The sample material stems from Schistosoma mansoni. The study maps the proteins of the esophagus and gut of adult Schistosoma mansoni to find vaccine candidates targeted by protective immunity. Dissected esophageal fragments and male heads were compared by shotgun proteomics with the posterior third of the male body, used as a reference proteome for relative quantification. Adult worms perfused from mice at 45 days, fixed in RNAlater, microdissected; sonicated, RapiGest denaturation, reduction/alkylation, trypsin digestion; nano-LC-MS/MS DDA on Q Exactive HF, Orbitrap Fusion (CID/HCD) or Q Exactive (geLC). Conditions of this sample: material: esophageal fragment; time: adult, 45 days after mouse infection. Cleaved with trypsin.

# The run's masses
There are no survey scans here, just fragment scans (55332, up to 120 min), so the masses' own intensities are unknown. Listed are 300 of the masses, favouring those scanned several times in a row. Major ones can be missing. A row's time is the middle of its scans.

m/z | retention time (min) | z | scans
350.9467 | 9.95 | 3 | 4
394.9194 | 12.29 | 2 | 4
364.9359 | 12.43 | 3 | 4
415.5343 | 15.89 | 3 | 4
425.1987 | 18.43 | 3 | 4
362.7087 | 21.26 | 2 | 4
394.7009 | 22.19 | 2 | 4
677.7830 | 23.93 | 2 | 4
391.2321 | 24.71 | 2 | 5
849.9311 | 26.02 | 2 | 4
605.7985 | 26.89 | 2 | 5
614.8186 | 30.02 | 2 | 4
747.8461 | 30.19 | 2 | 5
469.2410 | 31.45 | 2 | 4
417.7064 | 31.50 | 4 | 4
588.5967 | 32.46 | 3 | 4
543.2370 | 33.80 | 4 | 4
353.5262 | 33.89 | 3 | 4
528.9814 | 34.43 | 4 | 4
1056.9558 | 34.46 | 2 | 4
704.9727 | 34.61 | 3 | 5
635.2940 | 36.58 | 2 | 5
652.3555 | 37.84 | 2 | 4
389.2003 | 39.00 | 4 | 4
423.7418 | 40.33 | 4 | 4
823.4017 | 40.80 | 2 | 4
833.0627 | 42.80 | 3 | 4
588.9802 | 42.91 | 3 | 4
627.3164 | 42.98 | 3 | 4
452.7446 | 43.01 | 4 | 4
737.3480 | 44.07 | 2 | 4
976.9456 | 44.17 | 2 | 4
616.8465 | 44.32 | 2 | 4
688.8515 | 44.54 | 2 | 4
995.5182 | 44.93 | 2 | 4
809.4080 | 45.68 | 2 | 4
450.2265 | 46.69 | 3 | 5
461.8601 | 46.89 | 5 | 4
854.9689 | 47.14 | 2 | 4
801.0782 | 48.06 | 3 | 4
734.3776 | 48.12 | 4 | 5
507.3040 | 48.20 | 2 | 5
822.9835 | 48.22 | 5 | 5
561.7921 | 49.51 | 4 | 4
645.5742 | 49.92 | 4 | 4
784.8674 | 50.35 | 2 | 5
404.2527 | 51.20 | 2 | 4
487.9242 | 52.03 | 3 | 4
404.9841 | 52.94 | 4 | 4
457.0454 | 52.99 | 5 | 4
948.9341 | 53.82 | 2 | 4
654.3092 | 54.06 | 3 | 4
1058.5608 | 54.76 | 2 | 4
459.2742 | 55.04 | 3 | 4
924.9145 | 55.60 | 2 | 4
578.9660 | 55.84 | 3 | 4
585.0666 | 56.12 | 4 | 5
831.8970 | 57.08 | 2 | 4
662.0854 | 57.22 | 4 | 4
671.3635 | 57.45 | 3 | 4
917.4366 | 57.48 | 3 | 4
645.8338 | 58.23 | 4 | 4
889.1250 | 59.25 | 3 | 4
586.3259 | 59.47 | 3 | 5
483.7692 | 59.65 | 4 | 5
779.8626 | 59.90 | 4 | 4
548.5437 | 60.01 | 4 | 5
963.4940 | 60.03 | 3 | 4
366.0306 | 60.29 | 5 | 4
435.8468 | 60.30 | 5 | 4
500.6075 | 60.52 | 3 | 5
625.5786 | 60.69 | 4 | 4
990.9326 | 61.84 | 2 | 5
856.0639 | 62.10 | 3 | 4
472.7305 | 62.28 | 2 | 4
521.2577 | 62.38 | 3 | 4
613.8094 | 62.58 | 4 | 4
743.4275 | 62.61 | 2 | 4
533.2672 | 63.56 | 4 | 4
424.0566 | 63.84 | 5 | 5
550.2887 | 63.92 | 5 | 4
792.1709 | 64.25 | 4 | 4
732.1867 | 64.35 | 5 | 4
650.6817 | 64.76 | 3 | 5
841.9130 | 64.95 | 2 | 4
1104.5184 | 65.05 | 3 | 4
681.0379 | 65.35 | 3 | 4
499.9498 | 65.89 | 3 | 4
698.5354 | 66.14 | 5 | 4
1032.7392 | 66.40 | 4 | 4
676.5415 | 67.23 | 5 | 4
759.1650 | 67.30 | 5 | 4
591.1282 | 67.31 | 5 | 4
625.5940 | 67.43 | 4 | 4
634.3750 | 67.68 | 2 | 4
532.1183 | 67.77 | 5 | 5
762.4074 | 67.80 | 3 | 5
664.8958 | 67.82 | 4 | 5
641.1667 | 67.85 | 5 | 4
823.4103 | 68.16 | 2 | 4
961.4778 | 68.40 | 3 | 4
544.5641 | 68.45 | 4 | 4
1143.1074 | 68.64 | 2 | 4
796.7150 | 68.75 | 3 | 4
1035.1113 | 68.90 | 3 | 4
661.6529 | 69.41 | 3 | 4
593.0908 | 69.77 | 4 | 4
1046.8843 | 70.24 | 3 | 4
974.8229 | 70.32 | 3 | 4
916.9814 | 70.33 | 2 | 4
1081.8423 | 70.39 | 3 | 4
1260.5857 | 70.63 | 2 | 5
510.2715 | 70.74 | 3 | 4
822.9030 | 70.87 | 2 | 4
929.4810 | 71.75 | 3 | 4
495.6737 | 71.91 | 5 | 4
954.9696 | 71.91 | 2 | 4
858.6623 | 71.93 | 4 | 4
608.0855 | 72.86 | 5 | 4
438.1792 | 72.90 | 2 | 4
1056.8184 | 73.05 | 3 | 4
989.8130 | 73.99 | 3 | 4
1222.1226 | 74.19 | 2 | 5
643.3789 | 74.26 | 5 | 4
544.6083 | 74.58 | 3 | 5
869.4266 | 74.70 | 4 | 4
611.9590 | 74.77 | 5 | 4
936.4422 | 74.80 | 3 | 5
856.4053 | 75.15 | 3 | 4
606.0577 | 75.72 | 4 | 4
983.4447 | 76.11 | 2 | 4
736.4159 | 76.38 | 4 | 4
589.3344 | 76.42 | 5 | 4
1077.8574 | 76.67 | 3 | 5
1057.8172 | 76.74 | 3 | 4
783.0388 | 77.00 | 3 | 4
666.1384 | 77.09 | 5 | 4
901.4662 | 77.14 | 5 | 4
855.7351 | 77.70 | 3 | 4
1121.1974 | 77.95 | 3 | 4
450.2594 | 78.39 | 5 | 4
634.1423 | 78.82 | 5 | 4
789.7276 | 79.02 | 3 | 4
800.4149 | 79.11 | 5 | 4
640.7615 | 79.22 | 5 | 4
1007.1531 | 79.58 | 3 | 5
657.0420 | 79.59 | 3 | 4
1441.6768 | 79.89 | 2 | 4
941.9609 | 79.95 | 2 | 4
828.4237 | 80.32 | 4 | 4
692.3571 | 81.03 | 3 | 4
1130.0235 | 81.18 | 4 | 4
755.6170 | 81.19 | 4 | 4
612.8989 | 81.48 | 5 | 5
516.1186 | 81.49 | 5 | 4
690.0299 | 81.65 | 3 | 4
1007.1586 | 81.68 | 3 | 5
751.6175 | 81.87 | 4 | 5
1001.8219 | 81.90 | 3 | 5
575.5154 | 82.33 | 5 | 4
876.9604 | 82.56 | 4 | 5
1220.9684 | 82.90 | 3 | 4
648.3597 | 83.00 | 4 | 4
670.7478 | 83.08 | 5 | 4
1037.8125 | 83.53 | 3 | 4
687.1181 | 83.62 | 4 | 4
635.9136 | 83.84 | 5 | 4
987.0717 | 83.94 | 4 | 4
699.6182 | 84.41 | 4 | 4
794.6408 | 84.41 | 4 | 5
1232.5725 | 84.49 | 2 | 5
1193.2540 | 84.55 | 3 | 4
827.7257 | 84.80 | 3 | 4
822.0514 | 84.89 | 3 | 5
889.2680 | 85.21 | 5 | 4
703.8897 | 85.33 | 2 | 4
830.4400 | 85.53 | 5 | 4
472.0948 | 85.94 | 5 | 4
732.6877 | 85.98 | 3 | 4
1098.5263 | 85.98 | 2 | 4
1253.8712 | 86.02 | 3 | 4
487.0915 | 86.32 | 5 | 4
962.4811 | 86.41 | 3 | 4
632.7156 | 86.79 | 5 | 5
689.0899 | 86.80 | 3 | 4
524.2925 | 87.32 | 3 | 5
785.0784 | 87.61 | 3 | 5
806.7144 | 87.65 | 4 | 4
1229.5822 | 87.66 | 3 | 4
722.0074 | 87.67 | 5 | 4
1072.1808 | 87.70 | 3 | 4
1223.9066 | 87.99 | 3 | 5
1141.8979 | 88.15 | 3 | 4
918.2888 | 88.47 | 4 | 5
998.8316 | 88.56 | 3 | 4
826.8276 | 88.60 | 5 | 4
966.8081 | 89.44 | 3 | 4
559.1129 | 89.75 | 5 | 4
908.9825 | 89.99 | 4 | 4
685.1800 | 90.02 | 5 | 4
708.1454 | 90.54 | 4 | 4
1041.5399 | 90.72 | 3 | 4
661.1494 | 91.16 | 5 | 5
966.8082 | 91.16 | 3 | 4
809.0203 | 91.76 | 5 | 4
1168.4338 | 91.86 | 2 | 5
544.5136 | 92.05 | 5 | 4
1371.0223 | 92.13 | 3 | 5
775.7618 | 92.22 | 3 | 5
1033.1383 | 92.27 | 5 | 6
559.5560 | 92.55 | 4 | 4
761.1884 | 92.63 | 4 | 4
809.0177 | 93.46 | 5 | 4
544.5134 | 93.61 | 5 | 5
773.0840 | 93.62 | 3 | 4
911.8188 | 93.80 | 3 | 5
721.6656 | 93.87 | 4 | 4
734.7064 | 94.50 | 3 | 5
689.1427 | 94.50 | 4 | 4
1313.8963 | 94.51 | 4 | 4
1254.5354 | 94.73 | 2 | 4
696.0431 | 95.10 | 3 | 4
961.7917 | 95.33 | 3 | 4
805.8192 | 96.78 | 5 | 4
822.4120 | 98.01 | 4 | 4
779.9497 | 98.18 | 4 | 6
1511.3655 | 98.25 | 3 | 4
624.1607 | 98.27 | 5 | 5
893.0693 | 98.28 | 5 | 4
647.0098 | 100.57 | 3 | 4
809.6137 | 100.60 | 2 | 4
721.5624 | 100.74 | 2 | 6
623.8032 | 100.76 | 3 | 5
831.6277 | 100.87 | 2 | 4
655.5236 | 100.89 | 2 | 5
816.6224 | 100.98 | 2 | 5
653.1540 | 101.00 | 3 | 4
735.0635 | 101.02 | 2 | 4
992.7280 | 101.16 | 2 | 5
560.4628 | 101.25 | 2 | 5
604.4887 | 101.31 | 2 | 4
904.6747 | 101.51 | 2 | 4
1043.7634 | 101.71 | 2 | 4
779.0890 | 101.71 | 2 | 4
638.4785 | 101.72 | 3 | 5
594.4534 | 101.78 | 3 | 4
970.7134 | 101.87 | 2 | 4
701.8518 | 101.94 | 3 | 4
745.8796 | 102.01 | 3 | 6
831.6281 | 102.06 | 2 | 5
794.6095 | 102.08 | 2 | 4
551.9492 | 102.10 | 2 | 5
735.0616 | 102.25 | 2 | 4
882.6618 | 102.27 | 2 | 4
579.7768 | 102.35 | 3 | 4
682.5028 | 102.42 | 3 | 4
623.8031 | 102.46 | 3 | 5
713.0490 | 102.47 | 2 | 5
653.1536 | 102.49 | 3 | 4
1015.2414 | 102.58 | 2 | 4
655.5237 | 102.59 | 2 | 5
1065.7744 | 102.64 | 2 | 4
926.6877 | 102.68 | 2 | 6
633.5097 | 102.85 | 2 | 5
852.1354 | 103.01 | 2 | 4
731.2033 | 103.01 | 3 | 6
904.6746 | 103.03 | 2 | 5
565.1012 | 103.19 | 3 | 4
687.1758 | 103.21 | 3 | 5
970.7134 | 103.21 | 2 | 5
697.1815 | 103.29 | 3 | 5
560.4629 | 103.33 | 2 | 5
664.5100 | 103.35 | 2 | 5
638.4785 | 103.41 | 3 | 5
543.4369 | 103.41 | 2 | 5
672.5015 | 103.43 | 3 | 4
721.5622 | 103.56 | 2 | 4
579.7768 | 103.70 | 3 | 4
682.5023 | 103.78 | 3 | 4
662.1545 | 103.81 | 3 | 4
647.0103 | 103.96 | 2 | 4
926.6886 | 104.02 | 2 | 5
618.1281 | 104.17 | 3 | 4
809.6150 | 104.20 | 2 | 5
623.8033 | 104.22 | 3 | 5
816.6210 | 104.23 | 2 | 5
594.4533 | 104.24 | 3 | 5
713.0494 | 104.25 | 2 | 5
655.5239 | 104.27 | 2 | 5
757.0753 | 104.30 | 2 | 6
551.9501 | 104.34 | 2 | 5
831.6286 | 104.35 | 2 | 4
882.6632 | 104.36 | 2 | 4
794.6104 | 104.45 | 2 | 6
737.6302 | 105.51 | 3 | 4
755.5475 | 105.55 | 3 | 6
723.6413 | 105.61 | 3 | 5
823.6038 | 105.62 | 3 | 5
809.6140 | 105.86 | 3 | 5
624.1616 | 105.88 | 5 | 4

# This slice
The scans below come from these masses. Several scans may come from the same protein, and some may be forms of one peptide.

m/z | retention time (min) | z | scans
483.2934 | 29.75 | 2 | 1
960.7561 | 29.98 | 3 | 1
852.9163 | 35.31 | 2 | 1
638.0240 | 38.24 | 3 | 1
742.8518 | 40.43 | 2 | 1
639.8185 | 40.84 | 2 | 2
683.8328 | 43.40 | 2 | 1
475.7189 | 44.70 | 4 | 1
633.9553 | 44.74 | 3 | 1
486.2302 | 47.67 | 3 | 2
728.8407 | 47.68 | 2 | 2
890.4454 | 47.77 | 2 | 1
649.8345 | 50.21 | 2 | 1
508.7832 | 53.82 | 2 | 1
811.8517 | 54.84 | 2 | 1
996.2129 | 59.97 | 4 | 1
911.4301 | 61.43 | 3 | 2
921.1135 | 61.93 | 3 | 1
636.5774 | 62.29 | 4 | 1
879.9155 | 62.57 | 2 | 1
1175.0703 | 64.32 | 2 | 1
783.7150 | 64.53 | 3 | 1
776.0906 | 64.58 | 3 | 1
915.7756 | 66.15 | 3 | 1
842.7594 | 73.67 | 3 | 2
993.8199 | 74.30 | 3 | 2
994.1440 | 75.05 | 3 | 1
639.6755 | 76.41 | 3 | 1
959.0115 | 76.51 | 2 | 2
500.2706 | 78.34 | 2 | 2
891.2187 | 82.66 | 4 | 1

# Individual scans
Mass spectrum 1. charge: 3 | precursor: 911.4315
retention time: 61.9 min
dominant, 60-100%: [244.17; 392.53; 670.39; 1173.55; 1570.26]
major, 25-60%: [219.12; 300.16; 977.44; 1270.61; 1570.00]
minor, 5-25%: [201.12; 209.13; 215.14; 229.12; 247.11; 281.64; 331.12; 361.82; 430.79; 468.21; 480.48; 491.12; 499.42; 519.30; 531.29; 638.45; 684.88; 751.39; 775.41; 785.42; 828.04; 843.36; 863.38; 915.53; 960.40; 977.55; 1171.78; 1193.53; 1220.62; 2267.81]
Peak labels: {"244.17": "y2", "300.16": "b3", "331.12": "int. TDN", "519.30": "y4", "863.38": "y7", "960.40": "y8-NH3", "977.44": "y8", "1173.55": "y10", "1270.61": "y11"}
Potential peptides:
  ALDLNC[Carbamidomethyl]QAVFTDNPPVNNN[Deamidated]DQFPK: 0.50
  ALDLNC[Carbamidomethyl]QAVFTDNPPVNN[Deamidated]NDQFPK: 0.35
Protein: Basement membrane-specific heparan sulfate proteoglycan core protein (A0A5K4F322)

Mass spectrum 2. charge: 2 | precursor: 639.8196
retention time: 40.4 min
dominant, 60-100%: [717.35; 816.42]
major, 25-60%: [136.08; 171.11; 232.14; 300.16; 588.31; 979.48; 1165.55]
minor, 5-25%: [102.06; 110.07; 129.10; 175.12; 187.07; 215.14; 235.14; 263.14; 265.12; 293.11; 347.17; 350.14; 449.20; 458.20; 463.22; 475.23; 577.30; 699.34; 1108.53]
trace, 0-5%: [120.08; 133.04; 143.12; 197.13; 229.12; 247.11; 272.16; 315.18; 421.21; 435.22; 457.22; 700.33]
Peak labels: {"102.06": "E immonium", "136.08": "Y immonium", "143.12": "a2", "171.11": "b2", "175.12": "y1", "187.07": "int. GE", "229.12": "int. VE", "232.14": "y2", "235.14": "int. YV-CO", "263.14": "int. YV", "265.12": "int. EY-CO", "272.16": "a3", "293.11": "int. EY", "300.16": "b3", "347.17": "y3", "350.14": "int. GEY", "435.22": "a4", "449.20": "int. GEYV", "457.22": "y4-H2O", "458.20": "y4-NH3", "463.22": "b4", "475.23": "y4", "588.31": "y5", "699.34": "y6-H2O", "700.33": "y6-NH3", "717.35": "y6", "816.42": "y7", "979.48": "y8", "1108.53": "y9", "1165.55": "y10"}
Potential peptides:
  IGEYVEIQDGR: 0.99
Protein: Basement membrane-specific heparan sulfate proteoglycan core protein (A0A5K4F322)

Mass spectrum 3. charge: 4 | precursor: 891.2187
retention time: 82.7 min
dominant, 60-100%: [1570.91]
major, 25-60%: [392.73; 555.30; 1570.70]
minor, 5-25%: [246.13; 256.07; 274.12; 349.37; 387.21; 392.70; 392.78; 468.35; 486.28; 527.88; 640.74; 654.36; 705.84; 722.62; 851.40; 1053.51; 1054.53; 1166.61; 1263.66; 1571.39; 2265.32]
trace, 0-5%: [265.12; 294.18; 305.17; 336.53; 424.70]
Peak labels: {"246.13": "a2", "274.12": "b2", "294.18": "y2", "387.21": "b3", "486.28": "b4", "654.36": "b6-H2O", "851.40": "y7"}
Potential peptides:
  C[Carbamidomethyl]IIVVSVPIPVDIELRDDLPPIQEYGSSYFK: 0.60
Protein: Basement membrane-specific heparan sulfate proteoglycan core protein (A0A5K4F322), if the peptide is right

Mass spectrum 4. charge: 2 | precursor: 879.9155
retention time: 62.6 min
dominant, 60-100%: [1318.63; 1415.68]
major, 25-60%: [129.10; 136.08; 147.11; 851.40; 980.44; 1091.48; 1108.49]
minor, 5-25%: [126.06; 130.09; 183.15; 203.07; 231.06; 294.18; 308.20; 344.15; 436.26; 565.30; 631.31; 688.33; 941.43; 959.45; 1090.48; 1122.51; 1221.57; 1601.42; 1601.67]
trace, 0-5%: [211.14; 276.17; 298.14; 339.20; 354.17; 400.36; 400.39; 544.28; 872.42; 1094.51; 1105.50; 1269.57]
Peak labels: {"129.10": "y1-H2O", "130.09": "y1-NH3", "136.08": "Y immonium", "147.11": "y1", "183.15": "int. LP-CO", "203.07": "a2", "211.14": "int. LP", "231.06": "b2", "276.17": "y2-H2O", "294.18": "y2", "308.20": "int. LPP", "339.20": "int. PIQ", "344.15": "b3", "436.26": "int. PPIQ", "544.28": "y4", "565.30": "int. PPIQE", "631.31": "y5", "688.33": "y6", "851.40": "y7", "980.44": "y8", "1090.48": "y9-H2O", "1091.48": "y9-NH3", "1108.49": "y9", "1221.57": "y10", "1318.63": "y11", "1415.68": "y12"}
Potential peptides:
  DDLPPIQEYGSSYFK: 0.99
Protein: Basement membrane-specific heparan sulfate proteoglycan core protein (A0A5K4F322)

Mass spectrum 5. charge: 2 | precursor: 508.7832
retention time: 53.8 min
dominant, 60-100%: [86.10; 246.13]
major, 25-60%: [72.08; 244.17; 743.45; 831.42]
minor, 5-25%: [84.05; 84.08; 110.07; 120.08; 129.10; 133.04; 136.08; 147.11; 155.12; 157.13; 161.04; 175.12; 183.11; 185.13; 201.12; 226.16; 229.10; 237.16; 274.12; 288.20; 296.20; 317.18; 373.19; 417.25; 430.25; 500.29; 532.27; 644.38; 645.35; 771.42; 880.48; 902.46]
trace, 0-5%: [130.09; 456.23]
Peak labels: {"72.08": "V immonium", "84.08": "K-NH3 immonium", "86.10": "L/I immonium", "129.10": "y1-H2O", "130.09": "y1-NH3", "133.04": "a1", "147.11": "y1", "183.11": "int. VT-H2O", "201.12": "int. VT", "226.16": "y2-H2O", "244.17": "y2", "246.13": "a2", "274.12": "b2", "373.19": "b3", "430.25": "y3", "456.23": "b4-H2O", "500.29": "int. VTIW", "644.38": "y5", "743.45": "y6"}
Potential peptides:
  C[Carbamidomethyl]LVTIWPK: 0.99
Protein: Basement membrane-specific heparan sulfate proteoglycan core protein (A0A5K4F322)

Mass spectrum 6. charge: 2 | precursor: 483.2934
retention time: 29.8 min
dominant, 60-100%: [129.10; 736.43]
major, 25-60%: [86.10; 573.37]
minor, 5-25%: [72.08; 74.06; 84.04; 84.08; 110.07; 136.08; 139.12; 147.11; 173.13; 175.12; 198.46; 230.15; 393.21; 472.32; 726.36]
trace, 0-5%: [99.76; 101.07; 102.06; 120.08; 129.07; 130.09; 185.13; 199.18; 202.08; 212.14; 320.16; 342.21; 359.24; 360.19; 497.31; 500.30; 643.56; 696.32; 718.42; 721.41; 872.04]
Peak labels: {"74.06": "a1", "84.08": "K-NH3 immonium", "86.10": "L/I immonium", "136.08": "Y immonium", "175.12": "y1", "185.13": "int. LA", "212.14": "b2-H2O", "230.15": "b2", "342.21": "y3-NH3", "359.24": "y3", "393.21": "b3", "472.32": "y4", "573.37": "y5", "718.42": "y6-H2O", "736.43": "y6"}
Potential peptides:
  TKYTILAR: 0.99
Protein: Basement membrane-specific heparan sulfate proteoglycan core protein (A0A5K4F322)

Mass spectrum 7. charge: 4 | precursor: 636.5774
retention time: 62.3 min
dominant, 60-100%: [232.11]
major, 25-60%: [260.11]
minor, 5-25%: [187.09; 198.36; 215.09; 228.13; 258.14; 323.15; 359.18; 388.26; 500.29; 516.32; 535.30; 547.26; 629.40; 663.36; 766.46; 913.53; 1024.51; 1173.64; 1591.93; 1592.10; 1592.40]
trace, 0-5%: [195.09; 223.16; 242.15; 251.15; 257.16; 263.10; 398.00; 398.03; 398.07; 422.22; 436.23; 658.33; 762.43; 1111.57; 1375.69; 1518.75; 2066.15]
Peak labels: {"195.09": "int. GH", "223.16": "int. HI-CO", "228.13": "int. VQ", "232.11": "a2", "242.15": "int. QI", "251.15": "int. HI", "257.16": "y2-H2O", "258.14": "y2-NH3", "260.11": "b2", "263.10": "int. FD", "323.15": "int. GHQ", "359.18": "b3", "388.26": "y3", "422.22": "int. GHQV", "436.23": "int. QIGH", "516.32": "y4", "629.40": "y5", "658.33": "int. PYFHI", "766.46": "y6", "913.53": "y7", "1173.64": "y9", "1375.69": "y11"}
Potential peptides:
  C[Carbamidomethyl]VVQIGHQVFDSPYFHIQLQK: 0.90
Protein: Basement membrane-specific heparan sulfate proteoglycan core protein (A0A5K4F322)

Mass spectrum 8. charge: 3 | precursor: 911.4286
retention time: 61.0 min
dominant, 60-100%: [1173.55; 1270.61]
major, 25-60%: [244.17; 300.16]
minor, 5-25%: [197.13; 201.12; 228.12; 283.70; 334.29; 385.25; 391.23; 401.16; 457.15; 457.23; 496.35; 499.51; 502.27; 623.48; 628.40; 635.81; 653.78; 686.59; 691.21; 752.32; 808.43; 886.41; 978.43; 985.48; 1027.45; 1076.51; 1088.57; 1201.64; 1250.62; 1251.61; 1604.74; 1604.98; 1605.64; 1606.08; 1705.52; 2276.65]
Peak labels: {"197.13": "int. PV", "244.17": "y2", "300.16": "b3", "391.23": "y3", "502.27": "y4-NH3", "635.81": "y11++", "886.41": "b8", "985.48": "b9", "1076.51": "y9", "1173.55": "y10", "1270.61": "y11"}
Potential peptides:
  ALDLNC[Carbamidomethyl]QAVFTDNPPVNN[Deamidated]NDQFPK: 0.30
  ALDLNC[Carbamidomethyl]QAVFTDNPPVN[Deamidated]NNDQFPK: 0.25
  ALDLNC[Carbamidomethyl]QAVFTDNPPVNNN[Deamidated]DQFPK: 0.25
  ALDLNC[Carbamidomethyl]QAVFTDNPPVNNNDQ[Deamidated]FPK: 0.05
Protein: Basement membrane-specific heparan sulfate proteoglycan core protein (A0A5K4F322)

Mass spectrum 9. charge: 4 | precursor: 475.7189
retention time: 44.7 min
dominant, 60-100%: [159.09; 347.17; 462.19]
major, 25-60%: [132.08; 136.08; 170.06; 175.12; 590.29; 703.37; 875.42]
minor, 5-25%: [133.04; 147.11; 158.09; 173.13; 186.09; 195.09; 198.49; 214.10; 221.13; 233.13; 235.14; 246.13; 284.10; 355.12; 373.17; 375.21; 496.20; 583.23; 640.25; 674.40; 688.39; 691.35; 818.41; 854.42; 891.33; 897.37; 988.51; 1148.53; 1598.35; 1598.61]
Peak labels: {"133.04": "C(cam) immonium", "158.09": "y1-NH3", "159.09": "W immonium", "175.12": "y1", "186.09": "int. NA", "195.09": "int. GH", "284.10": "b2-NH3", "347.17": "y3", "355.12": "int. GHC[Carbamidomethyl]", "462.19": "y4", "590.29": "y5", "703.37": "y6", "818.41": "y7", "875.42": "y8", "988.51": "y9", "1148.53": "y10"}
Potential peptides:
  WNAWGHC[Carbamidomethyl]IGDIKDGDR: 0.99
Protein: Basement membrane-specific heparan sulfate proteoglycan core protein (A0A5K4F322)

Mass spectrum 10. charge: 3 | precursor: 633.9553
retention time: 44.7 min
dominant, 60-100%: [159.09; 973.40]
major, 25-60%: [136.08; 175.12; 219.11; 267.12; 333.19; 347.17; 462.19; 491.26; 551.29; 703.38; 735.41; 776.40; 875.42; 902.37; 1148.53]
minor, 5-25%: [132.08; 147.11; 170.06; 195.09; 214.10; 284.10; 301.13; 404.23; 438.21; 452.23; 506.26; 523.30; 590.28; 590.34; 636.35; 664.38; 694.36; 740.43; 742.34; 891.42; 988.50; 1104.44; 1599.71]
The same neutral mass as scan 9, in a different charge state and at about the same time. The peaks in common include scan 9's y1, y3, y4, y5, y6, y8, y9 and y10.
Peak labels: {"159.09": "W immonium", "175.12": "y1", "284.10": "b2-NH3", "301.13": "b2", "347.17": "y3", "438.21": "y8++", "462.19": "y4", "590.28": "y5", "703.38": "y6", "875.42": "y8", "988.50": "y9", "1148.53": "y10"}
Potential peptides:
  WNAWGHC[Carbamidomethyl]IGDIKDGDR: 0.99
Protein: Basement membrane-specific heparan sulfate proteoglycan core protein (A0A5K4F322)
Probably mixed in: VSNHLLAASDDGEVSAWK, 3+, precursor 633.65. Ions: y1 147.11, y2 333.19, y3 404.23, y4 491.26, b5 551.29, b6 664.38, b7 735.41, y7 776.40, y8 891.42

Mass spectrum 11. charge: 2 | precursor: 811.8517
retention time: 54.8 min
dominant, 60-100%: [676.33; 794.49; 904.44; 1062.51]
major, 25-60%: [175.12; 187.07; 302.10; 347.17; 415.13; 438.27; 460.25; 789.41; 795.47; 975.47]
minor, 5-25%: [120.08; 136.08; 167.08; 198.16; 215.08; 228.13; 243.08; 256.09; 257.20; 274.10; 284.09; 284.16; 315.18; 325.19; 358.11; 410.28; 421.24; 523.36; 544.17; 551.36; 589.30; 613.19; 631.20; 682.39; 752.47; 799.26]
Peak labels: {"175.12": "y1", "187.07": "int. GE", "243.08": "b2-NH3", "256.09": "int. GES-H2O", "274.10": "int. GES", "284.09": "int. DGE-H2O", "302.10": "int. DGE", "347.17": "y3", "358.11": "b3-NH3", "415.13": "b4-NH3", "460.25": "y4", "544.17": "b5-NH3", "589.30": "y5", "631.20": "b6-NH3", "676.33": "y6", "789.41": "y7", "904.44": "y8", "975.47": "y9", "1062.51": "y10"}
Potential peptides:
  QMDGESADISEIGDR: 0.99
Protein: Basement membrane-specific heparan sulfate proteoglycan core protein (A0A5K4F322)

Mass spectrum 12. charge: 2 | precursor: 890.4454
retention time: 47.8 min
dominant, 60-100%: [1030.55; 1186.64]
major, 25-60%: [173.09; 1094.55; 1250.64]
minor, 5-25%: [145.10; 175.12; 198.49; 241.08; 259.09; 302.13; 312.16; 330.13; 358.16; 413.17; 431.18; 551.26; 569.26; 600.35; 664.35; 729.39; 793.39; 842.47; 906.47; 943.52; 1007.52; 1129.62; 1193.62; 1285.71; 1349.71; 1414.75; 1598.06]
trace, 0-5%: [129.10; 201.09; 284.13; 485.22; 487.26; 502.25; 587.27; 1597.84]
Peak labels: {"145.10": "a2", "173.09": "b2", "175.12": "y1", "201.09": "int. AE", "241.08": "int. EE-H2O", "259.09": "int. EE", "284.13": "b3-H2O", "302.13": "b3", "330.13": "int. AEE", "358.16": "int. EEV", "413.17": "b4-H2O", "431.18": "b4", "487.26": "y4-CH4SO", "551.26": "y4", "569.26": "b6-H2O", "587.27": "b6", "600.35": "y5-CH4SO", "664.35": "y5", "729.39": "y6-CH4SO", "793.39": "y6", "842.47": "y7-CH4SO", "906.47": "y7", "943.52": "y8-CH4SO", "1007.52": "y8", "1030.55": "y9-CH4SO", "1094.55": "y9", "1129.62": "y10-CH4SO", "1186.64": "y11-CH4SO", "1193.62": "y10", "1250.64": "y11", "1285.71": "y12-CH4SO", "1349.71": "y12", "1414.75": "y13-CH4SO"}
Potential peptides:
  TAEEVGVSTIELQTM[Oxidation]R: 0.99
Protein: Basement membrane-specific heparan sulfate proteoglycan core protein (A0A5K4F322)

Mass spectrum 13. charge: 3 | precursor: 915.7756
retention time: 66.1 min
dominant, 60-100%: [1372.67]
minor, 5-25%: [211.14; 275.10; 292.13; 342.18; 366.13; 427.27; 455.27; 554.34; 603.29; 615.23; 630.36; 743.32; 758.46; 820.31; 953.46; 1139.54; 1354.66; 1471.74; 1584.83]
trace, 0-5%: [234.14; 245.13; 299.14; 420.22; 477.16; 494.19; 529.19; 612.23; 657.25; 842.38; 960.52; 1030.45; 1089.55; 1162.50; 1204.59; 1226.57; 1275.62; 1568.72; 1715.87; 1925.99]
Peak labels: {"211.14": "int. PI", "234.14": "y2", "245.13": "int. IM", "275.10": "b2-NH3", "292.13": "b2", "342.18": "int. PIM", "366.13": "int. SDY", "420.22": "y3", "455.27": "int. PIMI", "477.16": "b4-NH3", "494.19": "b4", "529.19": "int. SDYY", "554.34": "int. PIMIV", "615.23": "int. PADESD", "630.36": "y5", "657.25": "b5", "758.46": "y6", "820.31": "b6", "960.52": "y8", "1030.45": "b8", "1089.55": "y9", "1204.59": "y10", "1275.62": "y11", "1354.66": "y12-H2O", "1372.67": "y12", "1471.74": "y13", "1584.83": "y14", "1715.87": "y15", "1925.99": "y17"}
Potential peptides:
  YQSDYYPIMIVPADESDKPIWSK: 0.99
Protein: Basement membrane-specific heparan sulfate proteoglycan core protein (A0A5K4F322)

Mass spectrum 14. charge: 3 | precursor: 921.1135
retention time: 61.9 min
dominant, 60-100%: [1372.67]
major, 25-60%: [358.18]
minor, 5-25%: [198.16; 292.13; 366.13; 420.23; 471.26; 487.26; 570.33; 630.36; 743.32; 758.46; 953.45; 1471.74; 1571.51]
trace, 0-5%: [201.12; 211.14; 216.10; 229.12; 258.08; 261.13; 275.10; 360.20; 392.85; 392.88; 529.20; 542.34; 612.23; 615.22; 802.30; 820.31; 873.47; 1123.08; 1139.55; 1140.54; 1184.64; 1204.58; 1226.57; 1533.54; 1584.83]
Compared with scan 13, this peptide measures about 16.01 Da heavier. The peaks in common include scan 13's b6, y3, y5, y6, y10, y12, y13 and y14.
Peak labels: {"211.14": "int. PI", "216.10": "int. QS", "261.13": "int. IM[Oxidation]", "275.10": "b2-NH3", "292.13": "b2", "358.18": "int. PIM[Oxidation]", "360.20": "int. M[Oxidation]IV", "366.13": "int. SDY", "420.23": "y3", "471.26": "int. PIM[Oxidation]I", "529.20": "int. SDYY", "570.33": "int. PIM[Oxidation]IV", "615.22": "int. PADESD", "630.36": "y5", "758.46": "y6", "802.30": "b6-H2O", "820.31": "b6", "873.47": "y7", "1204.58": "y10", "1226.57": "b10-CH4SO", "1372.67": "y12", "1471.74": "y13", "1584.83": "y14"}
Potential peptides:
  YQSDYYPIM[Oxidation]IVPADESDKPIWSK: 0.90
Protein: Basement membrane-specific heparan sulfate proteoglycan core protein (A0A5K4F322)

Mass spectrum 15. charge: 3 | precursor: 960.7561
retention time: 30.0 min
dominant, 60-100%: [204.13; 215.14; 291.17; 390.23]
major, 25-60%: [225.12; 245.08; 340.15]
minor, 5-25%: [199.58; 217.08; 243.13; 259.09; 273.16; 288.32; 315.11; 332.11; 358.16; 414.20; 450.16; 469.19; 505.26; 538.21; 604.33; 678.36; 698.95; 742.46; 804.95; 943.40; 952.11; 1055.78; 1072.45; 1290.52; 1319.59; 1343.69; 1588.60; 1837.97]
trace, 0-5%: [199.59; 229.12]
Peak labels: {"204.13": "y2", "215.14": "a2", "217.08": "int. ES", "225.12": "b2-H2O", "229.12": "int. ID", "243.13": "b2", "245.08": "int. DE", "259.09": "int. EE", "273.16": "y3-H2O", "291.17": "y3", "332.11": "int. DES", "340.15": "b3-H2O", "358.16": "b3", "390.23": "y4", "469.19": "b4-H2O", "505.26": "y5", "604.33": "y6", "1290.52": "b11"}
Potential peptides:
  EIDESSNKEEEEEEQERGEVDVSGK: 0.90
Protein: Basement membrane-specific heparan sulfate proteoglycan core protein (A0A5K4F322)

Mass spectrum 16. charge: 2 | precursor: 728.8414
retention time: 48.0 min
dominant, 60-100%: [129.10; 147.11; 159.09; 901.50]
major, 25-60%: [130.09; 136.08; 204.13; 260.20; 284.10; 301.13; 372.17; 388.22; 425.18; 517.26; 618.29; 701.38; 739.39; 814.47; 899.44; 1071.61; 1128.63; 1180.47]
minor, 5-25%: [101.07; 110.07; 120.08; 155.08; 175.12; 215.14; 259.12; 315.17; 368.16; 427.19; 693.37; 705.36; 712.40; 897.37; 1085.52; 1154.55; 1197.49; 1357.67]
Relative to scan 10, the neutral mass is about 443.18 Da lighter. The peaks in common include scan 10's b2. Moved by the same mass: scan 10's y5 to 147.11 (y1 here), y6 to 260.20 (y2 here), y10 to 705.36 (y6 here).
Peak labels: {"110.07": "H immonium", "129.10": "y1-H2O", "130.09": "y1-NH3", "147.11": "y1", "159.09": "W immonium", "260.20": "y2", "284.10": "b2-NH3", "301.13": "b2", "368.16": "b6-NH3++", "372.17": "b3", "705.36": "y6", "899.44": "y8", "1085.52": "y9", "1180.47": "b10-NH3", "1197.49": "b10"}
Potential peptides:
  WNAWGHC[Carbamidomethyl]IGDIK: 0.99
Protein: Basement membrane-specific heparan sulfate proteoglycan core protein (A0A5K4F322)
Probably mixed in: EAGAGGLSIAIEGPSK, 2+, precursor 728.89. Ions: y4 388.22, y5 517.26, y7 701.38, y8 814.47, y9 901.50, y11 1071.61, y12 1128.63

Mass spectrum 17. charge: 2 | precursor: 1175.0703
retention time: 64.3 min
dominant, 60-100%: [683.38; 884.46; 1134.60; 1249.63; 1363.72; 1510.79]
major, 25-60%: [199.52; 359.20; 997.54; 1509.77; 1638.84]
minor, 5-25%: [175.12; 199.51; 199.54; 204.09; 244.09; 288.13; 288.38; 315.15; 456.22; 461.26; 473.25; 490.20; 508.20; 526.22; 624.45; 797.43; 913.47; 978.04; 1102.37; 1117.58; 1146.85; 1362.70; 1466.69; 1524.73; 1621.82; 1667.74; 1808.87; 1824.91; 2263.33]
Peak labels: {"175.12": "y1", "244.09": "b3-H2O", "288.13": "int. TW", "315.15": "int. WQ", "359.20": "y3", "456.22": "y4-NH3", "473.25": "y4", "508.20": "b5-H2O", "526.22": "b5", "683.38": "y6", "797.43": "y7", "884.46": "y8", "997.54": "y9", "1117.58": "y10-NH3", "1134.60": "y10", "1249.63": "y11", "1362.70": "y12", "1509.77": "y13"}
Potential peptides:
  SSSYTWQFIDHLSNPINPSR: 0.99
Protein: Basement membrane-specific heparan sulfate proteoglycan core protein (A0A5K4F322)

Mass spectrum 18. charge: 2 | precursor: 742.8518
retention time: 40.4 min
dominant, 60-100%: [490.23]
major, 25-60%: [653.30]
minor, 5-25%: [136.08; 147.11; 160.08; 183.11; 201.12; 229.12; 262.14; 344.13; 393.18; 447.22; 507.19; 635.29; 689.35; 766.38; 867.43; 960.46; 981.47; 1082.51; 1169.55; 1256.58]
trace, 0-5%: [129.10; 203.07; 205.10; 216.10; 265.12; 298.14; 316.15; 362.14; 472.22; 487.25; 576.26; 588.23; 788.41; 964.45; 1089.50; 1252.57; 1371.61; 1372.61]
Peak labels: {"129.10": "y1-H2O", "136.08": "Y immonium", "147.11": "y1", "201.12": "a2", "203.07": "int. DS", "216.10": "int. TN", "229.12": "b2", "262.14": "y2", "298.14": "b3-H2O", "316.15": "b3", "344.13": "int. PMD", "393.18": "y3", "472.22": "y4-H2O", "490.23": "y4", "507.19": "int. YPMD", "635.29": "y5-H2O", "653.30": "y5", "766.38": "y6", "867.43": "y7", "964.45": "y8-NH3", "981.47": "y8", "1082.51": "y9", "1169.55": "y10", "1256.58": "y11", "1371.61": "y12", "1372.61": "y12 13C"}
Potential peptides:
  IDSSTNTIYPMDK: 0.99
Protein: Basement membrane-specific heparan sulfate proteoglycan core protein (A0A5K4F322)
Probably mixed in: MTYEGDVLEGQDK, 2+, precursor 742.83. Ions: y4 447.22, y5 576.26, y6 689.35, y7 788.41, y9 960.46, y10 1089.50, y11 1252.57

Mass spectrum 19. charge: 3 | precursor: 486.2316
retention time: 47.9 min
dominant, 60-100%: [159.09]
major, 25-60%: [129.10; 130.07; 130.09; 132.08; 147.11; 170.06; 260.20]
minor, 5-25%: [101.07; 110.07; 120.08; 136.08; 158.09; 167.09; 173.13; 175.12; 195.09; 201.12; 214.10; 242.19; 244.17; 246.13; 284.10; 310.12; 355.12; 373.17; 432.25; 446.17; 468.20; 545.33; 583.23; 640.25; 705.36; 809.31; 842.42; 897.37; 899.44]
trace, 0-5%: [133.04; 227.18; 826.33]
Same neutral mass as scan 16, in a different charge state and at about the same time. Recurring here: that scan's y1, y2, y6 and y8.
Peak labels: {"110.07": "H immonium", "129.10": "y1-H2O", "130.09": "y1-NH3", "133.04": "C(cam) immonium", "147.11": "y1", "159.09": "W immonium", "167.09": "int. GH-CO", "195.09": "int. GH", "242.19": "y2-H2O", "260.20": "y2", "284.10": "b2-NH3", "355.12": "int. GHC[Carbamidomethyl]", "432.25": "y4", "446.17": "int. C[Carbamidomethyl]IGD", "468.20": "int. GHC[Carbamidomethyl]I", "545.33": "y5", "705.36": "y6", "842.42": "y7", "899.44": "y8"}
Potential peptides:
  WNAWGHC[Carbamidomethyl]IGDIK: 0.99
Protein: Basement membrane-specific heparan sulfate proteoglycan core protein (A0A5K4F322)

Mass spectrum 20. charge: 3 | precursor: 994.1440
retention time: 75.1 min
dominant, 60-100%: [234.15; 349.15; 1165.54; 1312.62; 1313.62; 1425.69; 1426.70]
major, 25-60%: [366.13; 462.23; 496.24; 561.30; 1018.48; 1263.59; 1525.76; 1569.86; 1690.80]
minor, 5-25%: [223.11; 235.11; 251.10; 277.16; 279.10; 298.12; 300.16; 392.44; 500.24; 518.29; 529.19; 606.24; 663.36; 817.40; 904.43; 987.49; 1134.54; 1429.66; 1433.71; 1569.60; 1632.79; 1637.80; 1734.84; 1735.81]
Peak labels: {"223.11": "a2", "234.15": "y2", "251.10": "b2", "496.24": "y4", "529.19": "b4", "987.49": "y19-H2O++", "1734.84": "y16"}
Potential peptides:
  YSYDLAYISGLPAHTGELGESFIFN[Deamidated]SK: 0.70
Protein: Basement membrane-specific heparan sulfate proteoglycan core protein (A0A5K4F322), if the peptide is right

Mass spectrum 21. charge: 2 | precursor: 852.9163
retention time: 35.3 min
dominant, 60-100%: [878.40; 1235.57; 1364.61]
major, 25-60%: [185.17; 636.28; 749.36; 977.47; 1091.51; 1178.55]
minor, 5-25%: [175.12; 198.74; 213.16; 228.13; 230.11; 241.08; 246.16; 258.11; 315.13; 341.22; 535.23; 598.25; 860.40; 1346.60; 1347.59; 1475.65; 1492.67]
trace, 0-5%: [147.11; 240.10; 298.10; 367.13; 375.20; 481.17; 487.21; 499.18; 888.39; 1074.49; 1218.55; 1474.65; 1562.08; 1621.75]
Peak labels: {"175.12": "y1", "185.17": "a2", "213.16": "b2", "228.13": "int. VQ", "230.11": "int. QE-CO", "240.10": "int. QE-H2O", "246.16": "y2", "258.11": "int. QE", "315.13": "int. QEG", "341.22": "b3", "375.20": "y3", "535.23": "y4", "636.28": "y5", "749.36": "y6", "860.40": "y7-H2O", "878.40": "y7", "977.47": "y8", "1074.49": "y9-NH3", "1091.51": "y9", "1178.55": "y10", "1218.55": "y11-NH3", "1235.57": "y11", "1346.60": "y12-H2O", "1347.59": "y12-NH3", "1364.61": "y12", "1474.65": "y13-H2O", "1475.65": "y13-NH3", "1492.67": "y13"}
Potential peptides:
  IVQEGSNVELTC[Carbamidomethyl]EAR: 0.99
Protein: Basement membrane-specific heparan sulfate proteoglycan core protein (A0A5K4F322)

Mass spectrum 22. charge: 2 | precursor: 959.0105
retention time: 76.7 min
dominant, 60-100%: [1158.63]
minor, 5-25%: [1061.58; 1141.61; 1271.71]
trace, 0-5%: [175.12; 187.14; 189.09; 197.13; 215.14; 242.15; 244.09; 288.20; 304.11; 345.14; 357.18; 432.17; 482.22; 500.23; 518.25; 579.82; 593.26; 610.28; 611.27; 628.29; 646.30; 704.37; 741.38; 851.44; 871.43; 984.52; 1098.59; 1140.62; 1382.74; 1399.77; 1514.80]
Peak labels: {"175.12": "y1", "187.14": "a2", "189.09": "int. TS", "197.13": "b2-H2O", "215.14": "b2", "242.15": "int. QI", "244.09": "int. DQ", "288.20": "y2", "304.11": "int. STD", "345.14": "int. TDQ", "357.18": "int. DQI", "432.17": "int. STDQ", "500.23": "b5-H2O", "518.25": "b5", "579.82": "y9++", "628.29": "b6-H2O", "646.30": "b6", "704.37": "y5", "741.38": "b7-H2O", "851.44": "y6", "1061.58": "y8", "1140.62": "y9-H2O", "1141.61": "y9-NH3", "1158.63": "y9", "1271.71": "y10", "1382.74": "y11-NH3", "1399.77": "y11", "1514.80": "y12"}
Potential peptides:
  LTSTDQIPPLFTWELR: 0.99
Protein: Basement membrane-specific heparan sulfate proteoglycan core protein (A0A5K4F322)

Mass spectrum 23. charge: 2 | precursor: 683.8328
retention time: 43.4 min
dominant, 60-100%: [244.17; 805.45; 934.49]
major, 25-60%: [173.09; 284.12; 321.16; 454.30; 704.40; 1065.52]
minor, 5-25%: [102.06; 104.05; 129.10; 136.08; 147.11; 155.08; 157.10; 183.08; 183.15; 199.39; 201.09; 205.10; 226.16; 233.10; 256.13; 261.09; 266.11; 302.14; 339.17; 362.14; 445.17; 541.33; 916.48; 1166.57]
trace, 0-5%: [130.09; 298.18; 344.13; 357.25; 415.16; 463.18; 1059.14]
Peak labels: {"102.06": "a1", "104.05": "M immonium", "129.10": "y1-H2O", "130.09": "y1-NH3", "136.08": "Y immonium", "147.11": "y1", "173.09": "a2", "183.08": "b2-H2O", "201.09": "b2", "205.10": "int. TM-CO", "226.16": "y2-H2O", "233.10": "int. TM", "244.17": "y2", "261.09": "int. ME", "284.12": "b3-H2O", "298.18": "int. SPL", "302.14": "b3", "344.13": "int. TME-H2O", "357.25": "y3", "362.14": "int. TME", "415.16": "b4-H2O", "454.30": "y4", "463.18": "int. TMET", "541.33": "y5", "704.40": "y6", "805.45": "y7", "916.48": "y8-H2O", "934.49": "y8", "1065.52": "y9", "1166.57": "y10"}
Potential peptides:
  EATMETYSPLPK: 0.99
Protein: Basement membrane-specific heparan sulfate proteoglycan core protein (A0A5K4F322)

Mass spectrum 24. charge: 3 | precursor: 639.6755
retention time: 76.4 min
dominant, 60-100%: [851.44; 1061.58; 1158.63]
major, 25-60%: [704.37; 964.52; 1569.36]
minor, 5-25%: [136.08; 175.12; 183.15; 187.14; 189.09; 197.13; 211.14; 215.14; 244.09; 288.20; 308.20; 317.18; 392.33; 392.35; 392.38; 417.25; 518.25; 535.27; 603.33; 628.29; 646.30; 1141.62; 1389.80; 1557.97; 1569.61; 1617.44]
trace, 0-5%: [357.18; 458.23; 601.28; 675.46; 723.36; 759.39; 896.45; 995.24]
Same neutral mass as scan 22, in a different charge state and at about the same time. Shared peaks include that scan's b5, b6, y1, y2, y5, y6, y8 and y9.
Peak labels: {"175.12": "y1", "183.15": "int. IP-CO", "187.14": "a2", "189.09": "int. TS", "197.13": "b2-H2O", "211.14": "int. IP", "215.14": "b2", "244.09": "int. DQ", "288.20": "y2", "308.20": "int. IPP", "357.18": "int. DQI", "417.25": "y3", "458.23": "int. TDQI", "518.25": "b5", "603.33": "y4", "628.29": "b6-H2O", "646.30": "b6", "704.37": "y5", "759.39": "b7", "851.44": "y6", "964.52": "y7", "1061.58": "y8", "1158.63": "y9"}
Potential peptides:
  LTSTDQIPPLFTWELR: 0.99
Protein: Basement membrane-specific heparan sulfate proteoglycan core protein (A0A5K4F322)

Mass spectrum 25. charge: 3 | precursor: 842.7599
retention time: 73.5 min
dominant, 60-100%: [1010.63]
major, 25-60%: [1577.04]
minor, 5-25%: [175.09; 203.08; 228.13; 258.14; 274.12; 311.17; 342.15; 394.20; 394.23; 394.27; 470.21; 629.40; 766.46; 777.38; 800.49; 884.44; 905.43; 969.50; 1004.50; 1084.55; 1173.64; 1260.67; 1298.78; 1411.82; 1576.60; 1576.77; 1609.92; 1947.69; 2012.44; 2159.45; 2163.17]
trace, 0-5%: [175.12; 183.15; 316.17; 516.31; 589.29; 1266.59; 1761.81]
Against scan 7, the neutral mass is about 17.02 Da lighter. Shared peaks include scan 7's y4, y5, y6 and y9.
Peak labels: {"258.14": "y2-NH3", "470.21": "b4", "516.31": "y4", "629.40": "y5", "766.46": "y6", "777.38": "b7", "905.43": "b8", "1004.50": "b9", "1084.55": "y18++", "1173.64": "y9", "1260.67": "y10", "1266.59": "b11"}
Potential peptides:
  C[Carbamidomethyl]VVQ[Ammonia-loss]IGHQVFDSPYFHIQLQK: 0.60
  C[Carbamidomethyl]VVQIGHQ[Ammonia-loss]VFDSPYFHIQLQK: 0.05
Protein: Basement membrane-specific heparan sulfate proteoglycan core protein (A0A5K4F322), if the peptide is right

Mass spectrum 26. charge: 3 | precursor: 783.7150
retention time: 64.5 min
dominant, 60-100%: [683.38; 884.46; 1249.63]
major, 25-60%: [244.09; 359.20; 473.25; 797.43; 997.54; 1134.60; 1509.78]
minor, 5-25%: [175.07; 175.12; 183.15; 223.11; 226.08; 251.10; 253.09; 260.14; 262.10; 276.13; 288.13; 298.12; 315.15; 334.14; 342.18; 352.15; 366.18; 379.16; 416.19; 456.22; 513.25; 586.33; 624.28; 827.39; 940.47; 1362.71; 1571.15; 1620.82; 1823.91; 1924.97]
Same neutral mass as scan 17, at another charge and at about the same time. Shared peaks include that scan's y6, y7, y8, y9, y10, y11, y12 and y13.
Peak labels: {"175.07": "b2", "175.12": "y1", "223.11": "int. SY-CO", "244.09": "b3-H2O", "251.10": "int. SY", "253.09": "int. DH", "260.14": "int. TW-CO", "262.10": "b3", "276.13": "int. QF", "288.13": "int. TW", "315.15": "int. WQ", "334.14": "int. SYT-H2O", "342.18": "y3-NH3", "352.15": "int. SYT", "359.20": "y3", "366.18": "int. IDH", "416.19": "int. TWQ", "456.22": "y4-NH3", "473.25": "y4", "513.25": "int. FIDH", "586.33": "y5", "683.38": "y6", "797.43": "y7", "884.46": "y8", "997.54": "y9", "1134.60": "y10", "1249.63": "y11", "1362.71": "y12", "1509.78": "y13", "1620.82": "y14-NH3", "1823.91": "y15", "1924.97": "y16"}
Potential peptides:
  SSSYTWQFIDHLSNPINPSR: 0.99
Protein: Basement membrane-specific heparan sulfate proteoglycan core protein (A0A5K4F322)

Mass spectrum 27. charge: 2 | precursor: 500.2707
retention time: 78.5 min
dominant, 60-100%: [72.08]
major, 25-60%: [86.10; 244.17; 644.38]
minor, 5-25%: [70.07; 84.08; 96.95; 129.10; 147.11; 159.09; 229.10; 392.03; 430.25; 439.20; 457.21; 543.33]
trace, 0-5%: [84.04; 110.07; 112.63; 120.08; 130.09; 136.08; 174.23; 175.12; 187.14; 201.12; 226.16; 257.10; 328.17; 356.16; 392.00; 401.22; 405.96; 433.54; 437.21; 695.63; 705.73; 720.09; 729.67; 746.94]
Relative to scan 5, this peptide measures about 17.03 Da lighter. Recurring here: scan 5's y1, y2, y3 and y5. Shifted by that mass: that scan's b2 to 257.10, b3 to 356.16.
Peak labels: {"70.07": "P immonium", "72.08": "V immonium", "84.08": "K-NH3 immonium", "86.10": "L/I immonium", "129.10": "y1-H2O", "130.09": "y1-NH3", "147.11": "y1", "159.09": "W immonium", "201.12": "int. VT", "226.16": "y2-H2O", "229.10": "a2", "244.17": "y2", "257.10": "b2", "328.17": "a3", "356.16": "b3", "430.25": "y3", "439.20": "b4-H2O", "457.21": "b4", "543.33": "y4", "644.38": "y5"}
Potential peptides:
  C[Pyro-carbamidomethyl]LVTIWPK: 0.75
Protein: Basement membrane-specific heparan sulfate proteoglycan core protein (A0A5K4F322), if the peptide is right

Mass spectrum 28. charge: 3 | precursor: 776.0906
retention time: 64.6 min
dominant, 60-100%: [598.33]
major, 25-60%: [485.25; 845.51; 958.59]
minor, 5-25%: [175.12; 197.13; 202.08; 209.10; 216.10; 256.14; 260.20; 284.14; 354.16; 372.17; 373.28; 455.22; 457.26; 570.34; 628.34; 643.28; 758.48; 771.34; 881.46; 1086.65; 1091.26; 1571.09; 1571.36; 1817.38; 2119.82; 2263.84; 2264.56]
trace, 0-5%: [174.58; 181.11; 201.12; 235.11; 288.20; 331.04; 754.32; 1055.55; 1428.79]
Peak labels: {"181.11": "a2", "201.12": "int. IS", "202.08": "int. SN", "209.10": "b2", "216.10": "int. NT", "235.11": "int. AY", "256.14": "int. PW-CO", "260.20": "y2", "284.14": "int. PW", "354.16": "b3-H2O", "372.17": "b3", "373.28": "y3", "457.26": "a4", "485.25": "b4", "570.34": "y11-H2O++", "598.33": "b5", "643.28": "int. PWSSNA", "758.48": "y7", "845.51": "y8", "881.46": "b7", "958.59": "y9", "1086.65": "y10"}
Potential peptides:
  HAYLIPWSSNAQISGNTLILK: 0.99
Protein: Basement membrane-specific heparan sulfate proteoglycan core protein (A0A5K4F322)

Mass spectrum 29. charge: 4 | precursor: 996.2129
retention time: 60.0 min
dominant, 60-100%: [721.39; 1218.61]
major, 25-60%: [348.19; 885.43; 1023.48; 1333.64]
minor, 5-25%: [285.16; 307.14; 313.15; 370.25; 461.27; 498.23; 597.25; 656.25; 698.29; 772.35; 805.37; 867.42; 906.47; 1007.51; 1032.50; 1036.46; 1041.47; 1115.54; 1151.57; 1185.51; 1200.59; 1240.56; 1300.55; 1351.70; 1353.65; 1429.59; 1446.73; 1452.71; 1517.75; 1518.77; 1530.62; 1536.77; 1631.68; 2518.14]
Peak labels: {"285.16": "b3", "313.15": "int. PNT", "348.19": "y3", "461.27": "y4", "498.23": "int. PNTGQ", "721.39": "y6", "772.35": "b8", "867.42": "b9-H2O", "885.43": "b9", "906.47": "y8", "1007.51": "y9", "1032.50": "b10", "1115.54": "b11-H2O", "1200.59": "y11-H2O", "1218.61": "y11", "1333.64": "y12", "1446.73": "y13", "1517.75": "y14", "1518.77": "y14 13C", "2518.14": "y23"}
Potential peptides:
  VQGISDDGLFTTTEGSDTELTC[Carbamidomethyl]HAIDPNTGQPYISNK: 0.90
Protein: Basement membrane-specific heparan sulfate proteoglycan core protein (A0A5K4F322)
Probably mixed in: ELAQQHDVDGFLVGGASLKPEFTEIC[Carbamidomethyl]K, 3+, precursor 996.83. Ions: y2 307.14, y8 1023.48, b9 1036.46, y9 1151.57, b11 1240.56, y11 1351.70, b12 1353.65, b13 1452.71, y14 1536.77

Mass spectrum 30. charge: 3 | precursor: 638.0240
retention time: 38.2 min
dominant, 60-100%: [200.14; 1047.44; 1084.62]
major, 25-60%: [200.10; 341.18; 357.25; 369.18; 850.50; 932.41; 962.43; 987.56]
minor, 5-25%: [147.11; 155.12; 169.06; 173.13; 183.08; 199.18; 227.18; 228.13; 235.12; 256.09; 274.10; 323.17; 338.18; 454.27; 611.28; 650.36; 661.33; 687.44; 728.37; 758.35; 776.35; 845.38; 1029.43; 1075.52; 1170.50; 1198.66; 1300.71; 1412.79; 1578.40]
Peak labels: {"147.11": "y1", "169.06": "b2-H2O", "256.09": "b3-H2O", "274.10": "b3", "357.25": "y3", "369.18": "b4-H2O", "650.36": "y11++", "687.44": "y6", "728.37": "int. PHYTTK", "850.50": "y7", "987.56": "y8", "1084.62": "y9", "1198.66": "y10", "1412.79": "y12"}
Potential peptides:
  EGSLIITNPHYTTKPLK: 0.99
Protein: Basement membrane-specific heparan sulfate proteoglycan core protein (A0A5K4F322)
Probably mixed in: NIDSSFSGEYR, 2+, precursor 637.79. Ions: b2 228.13, y2 338.18, y5 611.28, y6 758.35, y7 845.38, y8 932.41, y9 1047.44

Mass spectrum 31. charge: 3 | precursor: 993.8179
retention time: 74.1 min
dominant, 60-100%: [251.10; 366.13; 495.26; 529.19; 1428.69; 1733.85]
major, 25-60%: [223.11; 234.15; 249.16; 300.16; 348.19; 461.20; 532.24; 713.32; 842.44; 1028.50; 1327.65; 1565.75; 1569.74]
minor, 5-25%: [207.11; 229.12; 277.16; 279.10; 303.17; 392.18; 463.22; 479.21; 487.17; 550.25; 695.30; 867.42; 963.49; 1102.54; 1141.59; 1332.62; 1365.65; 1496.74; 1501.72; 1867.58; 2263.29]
Peak labels: {"223.11": "a2", "229.12": "int. DL", "234.15": "y2", "249.16": "int. YI-CO", "251.10": "b2", "277.16": "int. YI", "279.10": "int. YD", "300.16": "int. DLA", "348.19": "y3", "366.13": "int. SYD", "392.18": "int. YDL", "463.22": "int. YDLA", "479.21": "int. SYDL", "495.26": "y4", "529.19": "b4", "695.30": "b6-H2O", "713.32": "b6", "842.44": "y7", "867.42": "y16++", "1028.50": "y9", "1141.59": "y10", "1327.65": "y12", "1428.69": "y13", "1565.75": "y14", "1733.85": "y16"}
Potential peptides:
  YSYDLAYISGLPAHTGELGESFIFNSK: 0.99
Protein: Basement membrane-specific heparan sulfate proteoglycan core protein (A0A5K4F322)

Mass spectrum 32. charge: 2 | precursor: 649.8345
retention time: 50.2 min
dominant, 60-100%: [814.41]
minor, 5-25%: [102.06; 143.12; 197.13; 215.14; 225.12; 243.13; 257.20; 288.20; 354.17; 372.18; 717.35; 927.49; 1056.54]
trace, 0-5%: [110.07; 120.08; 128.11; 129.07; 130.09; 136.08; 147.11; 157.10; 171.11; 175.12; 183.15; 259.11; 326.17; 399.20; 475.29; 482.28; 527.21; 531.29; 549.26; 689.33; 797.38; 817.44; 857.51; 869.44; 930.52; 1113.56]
Peak labels: {"102.06": "a1", "175.12": "y1", "215.14": "a2", "225.12": "b2-H2O", "243.13": "b2", "288.20": "y2", "354.17": "b3-H2O", "372.18": "b3", "527.21": "int. PGEQD", "531.29": "y4", "717.35": "y6", "797.38": "y7-NH3", "814.41": "y7", "927.49": "y8", "1056.54": "y9"}
Potential peptides:
  EIEIPGEQDLR: 0.99
Protein: Basement membrane-specific heparan sulfate proteoglycan core protein (A0A5K4F322)

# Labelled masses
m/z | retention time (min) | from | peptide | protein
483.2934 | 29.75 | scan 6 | TKYTILAR | Basement membrane-specific heparan sulfate proteoglycan core protein (A0A5K4F322)
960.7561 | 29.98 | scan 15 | EIDESSNKEEEEEEQERGEVDVSGK | Basement membrane-specific heparan sulfate proteoglycan core protein (A0A5K4F322)
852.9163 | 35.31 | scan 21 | IVQEGSNVELTC[Carbamidomethyl]EAR | Basement membrane-specific heparan sulfate proteoglycan core protein (A0A5K4F322)
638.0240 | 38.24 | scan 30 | EGSLIITNPHYTTKPLK | Basement membrane-specific heparan sulfate proteoglycan core protein (A0A5K4F322)
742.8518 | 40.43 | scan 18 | IDSSTNTIYPMDK | Basement membrane-specific heparan sulfate proteoglycan core protein (A0A5K4F322)
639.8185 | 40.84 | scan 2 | IGEYVEIQDGR | Basement membrane-specific heparan sulfate proteoglycan core protein (A0A5K4F322)
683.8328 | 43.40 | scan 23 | EATMETYSPLPK | Basement membrane-specific heparan sulfate proteoglycan core protein (A0A5K4F322)
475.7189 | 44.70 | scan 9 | WNAWGHC[Carbamidomethyl]IGDIKDGDR | Basement membrane-specific heparan sulfate proteoglycan core protein (A0A5K4F322)
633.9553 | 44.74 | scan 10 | WNAWGHC[Carbamidomethyl]IGDIKDGDR | Basement membrane-specific heparan sulfate proteoglycan core protein (A0A5K4F322)
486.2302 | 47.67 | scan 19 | WNAWGHC[Carbamidomethyl]IGDIK | Basement membrane-specific heparan sulfate proteoglycan core protein (A0A5K4F322)
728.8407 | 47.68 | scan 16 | WNAWGHC[Carbamidomethyl]IGDIK | Basement membrane-specific heparan sulfate proteoglycan core protein (A0A5K4F322)
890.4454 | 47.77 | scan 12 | TAEEVGVSTIELQTM[Oxidation]R | Basement membrane-specific heparan sulfate proteoglycan core protein (A0A5K4F322)
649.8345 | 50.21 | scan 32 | EIEIPGEQDLR | Basement membrane-specific heparan sulfate proteoglycan core protein (A0A5K4F322)
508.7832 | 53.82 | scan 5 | C[Carbamidomethyl]LVTIWPK | Basement membrane-specific heparan sulfate proteoglycan core protein (A0A5K4F322)
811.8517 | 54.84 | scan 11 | QMDGESADISEIGDR | Basement membrane-specific heparan sulfate proteoglycan core protein (A0A5K4F322)
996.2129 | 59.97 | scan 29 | VQGISDDGLFTTTEGSDTELTC[Carbamidomethyl]HAIDPNTGQPYISNK | Basement membrane-specific heparan sulfate proteoglycan core protein (A0A5K4F322)
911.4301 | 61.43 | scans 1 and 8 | ALDLNC[Carbamidomethyl]QAVFTDNPPVNNN[Deamidated]DQFPK (site uncertain) | Basement membrane-specific heparan sulfate proteoglycan core protein (A0A5K4F322)
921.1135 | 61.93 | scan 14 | YQSDYYPIM[Oxidation]IVPADESDKPIWSK | Basement membrane-specific heparan sulfate proteoglycan core protein (A0A5K4F322)
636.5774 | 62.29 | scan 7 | C[Carbamidomethyl]VVQIGHQVFDSPYFHIQLQK | Basement membrane-specific heparan sulfate proteoglycan core protein (A0A5K4F322)
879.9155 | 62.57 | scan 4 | DDLPPIQEYGSSYFK | Basement membrane-specific heparan sulfate proteoglycan core protein (A0A5K4F322)
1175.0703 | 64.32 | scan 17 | SSSYTWQFIDHLSNPINPSR | Basement membrane-specific heparan sulfate proteoglycan core protein (A0A5K4F322)
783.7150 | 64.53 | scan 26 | SSSYTWQFIDHLSNPINPSR | Basement membrane-specific heparan sulfate proteoglycan core protein (A0A5K4F322)
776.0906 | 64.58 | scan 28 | HAYLIPWSSNAQISGNTLILK | Basement membrane-specific heparan sulfate proteoglycan core protein (A0A5K4F322)
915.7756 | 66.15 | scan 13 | YQSDYYPIMIVPADESDKPIWSK | Basement membrane-specific heparan sulfate proteoglycan core protein (A0A5K4F322)
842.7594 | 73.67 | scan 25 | C[Carbamidomethyl]VVQ[Ammonia-loss]IGHQVFDSPYFHIQLQK (uncertain) | Basement membrane-specific heparan sulfate proteoglycan core protein (A0A5K4F322), if the peptide is right
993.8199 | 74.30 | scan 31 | YSYDLAYISGLPAHTGELGESFIFNSK | Basement membrane-specific heparan sulfate proteoglycan core protein (A0A5K4F322)
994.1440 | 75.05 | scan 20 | YSYDLAYISGLPAHTGELGESFIFN[Deamidated]SK (uncertain) | Basement membrane-specific heparan sulfate proteoglycan core protein (A0A5K4F322), if the peptide is right
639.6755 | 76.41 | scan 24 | LTSTDQIPPLFTWELR | Basement membrane-specific heparan sulfate proteoglycan core protein (A0A5K4F322)
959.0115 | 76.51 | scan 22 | LTSTDQIPPLFTWELR | Basement membrane-specific heparan sulfate proteoglycan core protein (A0A5K4F322)
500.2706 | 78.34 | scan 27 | C[Pyro-carbamidomethyl]LVTIWPK (uncertain) | Basement membrane-specific heparan sulfate proteoglycan core protein (A0A5K4F322), if the peptide is right
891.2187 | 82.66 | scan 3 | C[Carbamidomethyl]IIVVSVPIPVDIELRDDLPPIQEYGSSYFK (uncertain) | Basement membrane-specific heparan sulfate proteoglycan core protein (A0A5K4F322), if the peptide is right

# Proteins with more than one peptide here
- Scans 1, 2, 4, 5, 6, 7, 8, 9, 10, 11, 12, 13, 14, 15, 16, 17, 18, 19, 21, 22, 23, 24, 26, 28, 29, 30, 31 and 32: 22 peptides of Basement membrane-specific heparan sulfate proteoglycan core protein (A0A5K4F322). These scans cover residues 5606-5621, 5650-5665, 5678-5710, 5733-5747, 5772-5819, 5843-5879, 5888-5902, 5925-5932, 6027-6070, 6079-6103, 6111-6133, 6185-6215, 6251-6265, 6321-6341 and 6345-6368 of its 6807 residues. Scans 3, 20, 25 and 27 may belong here too.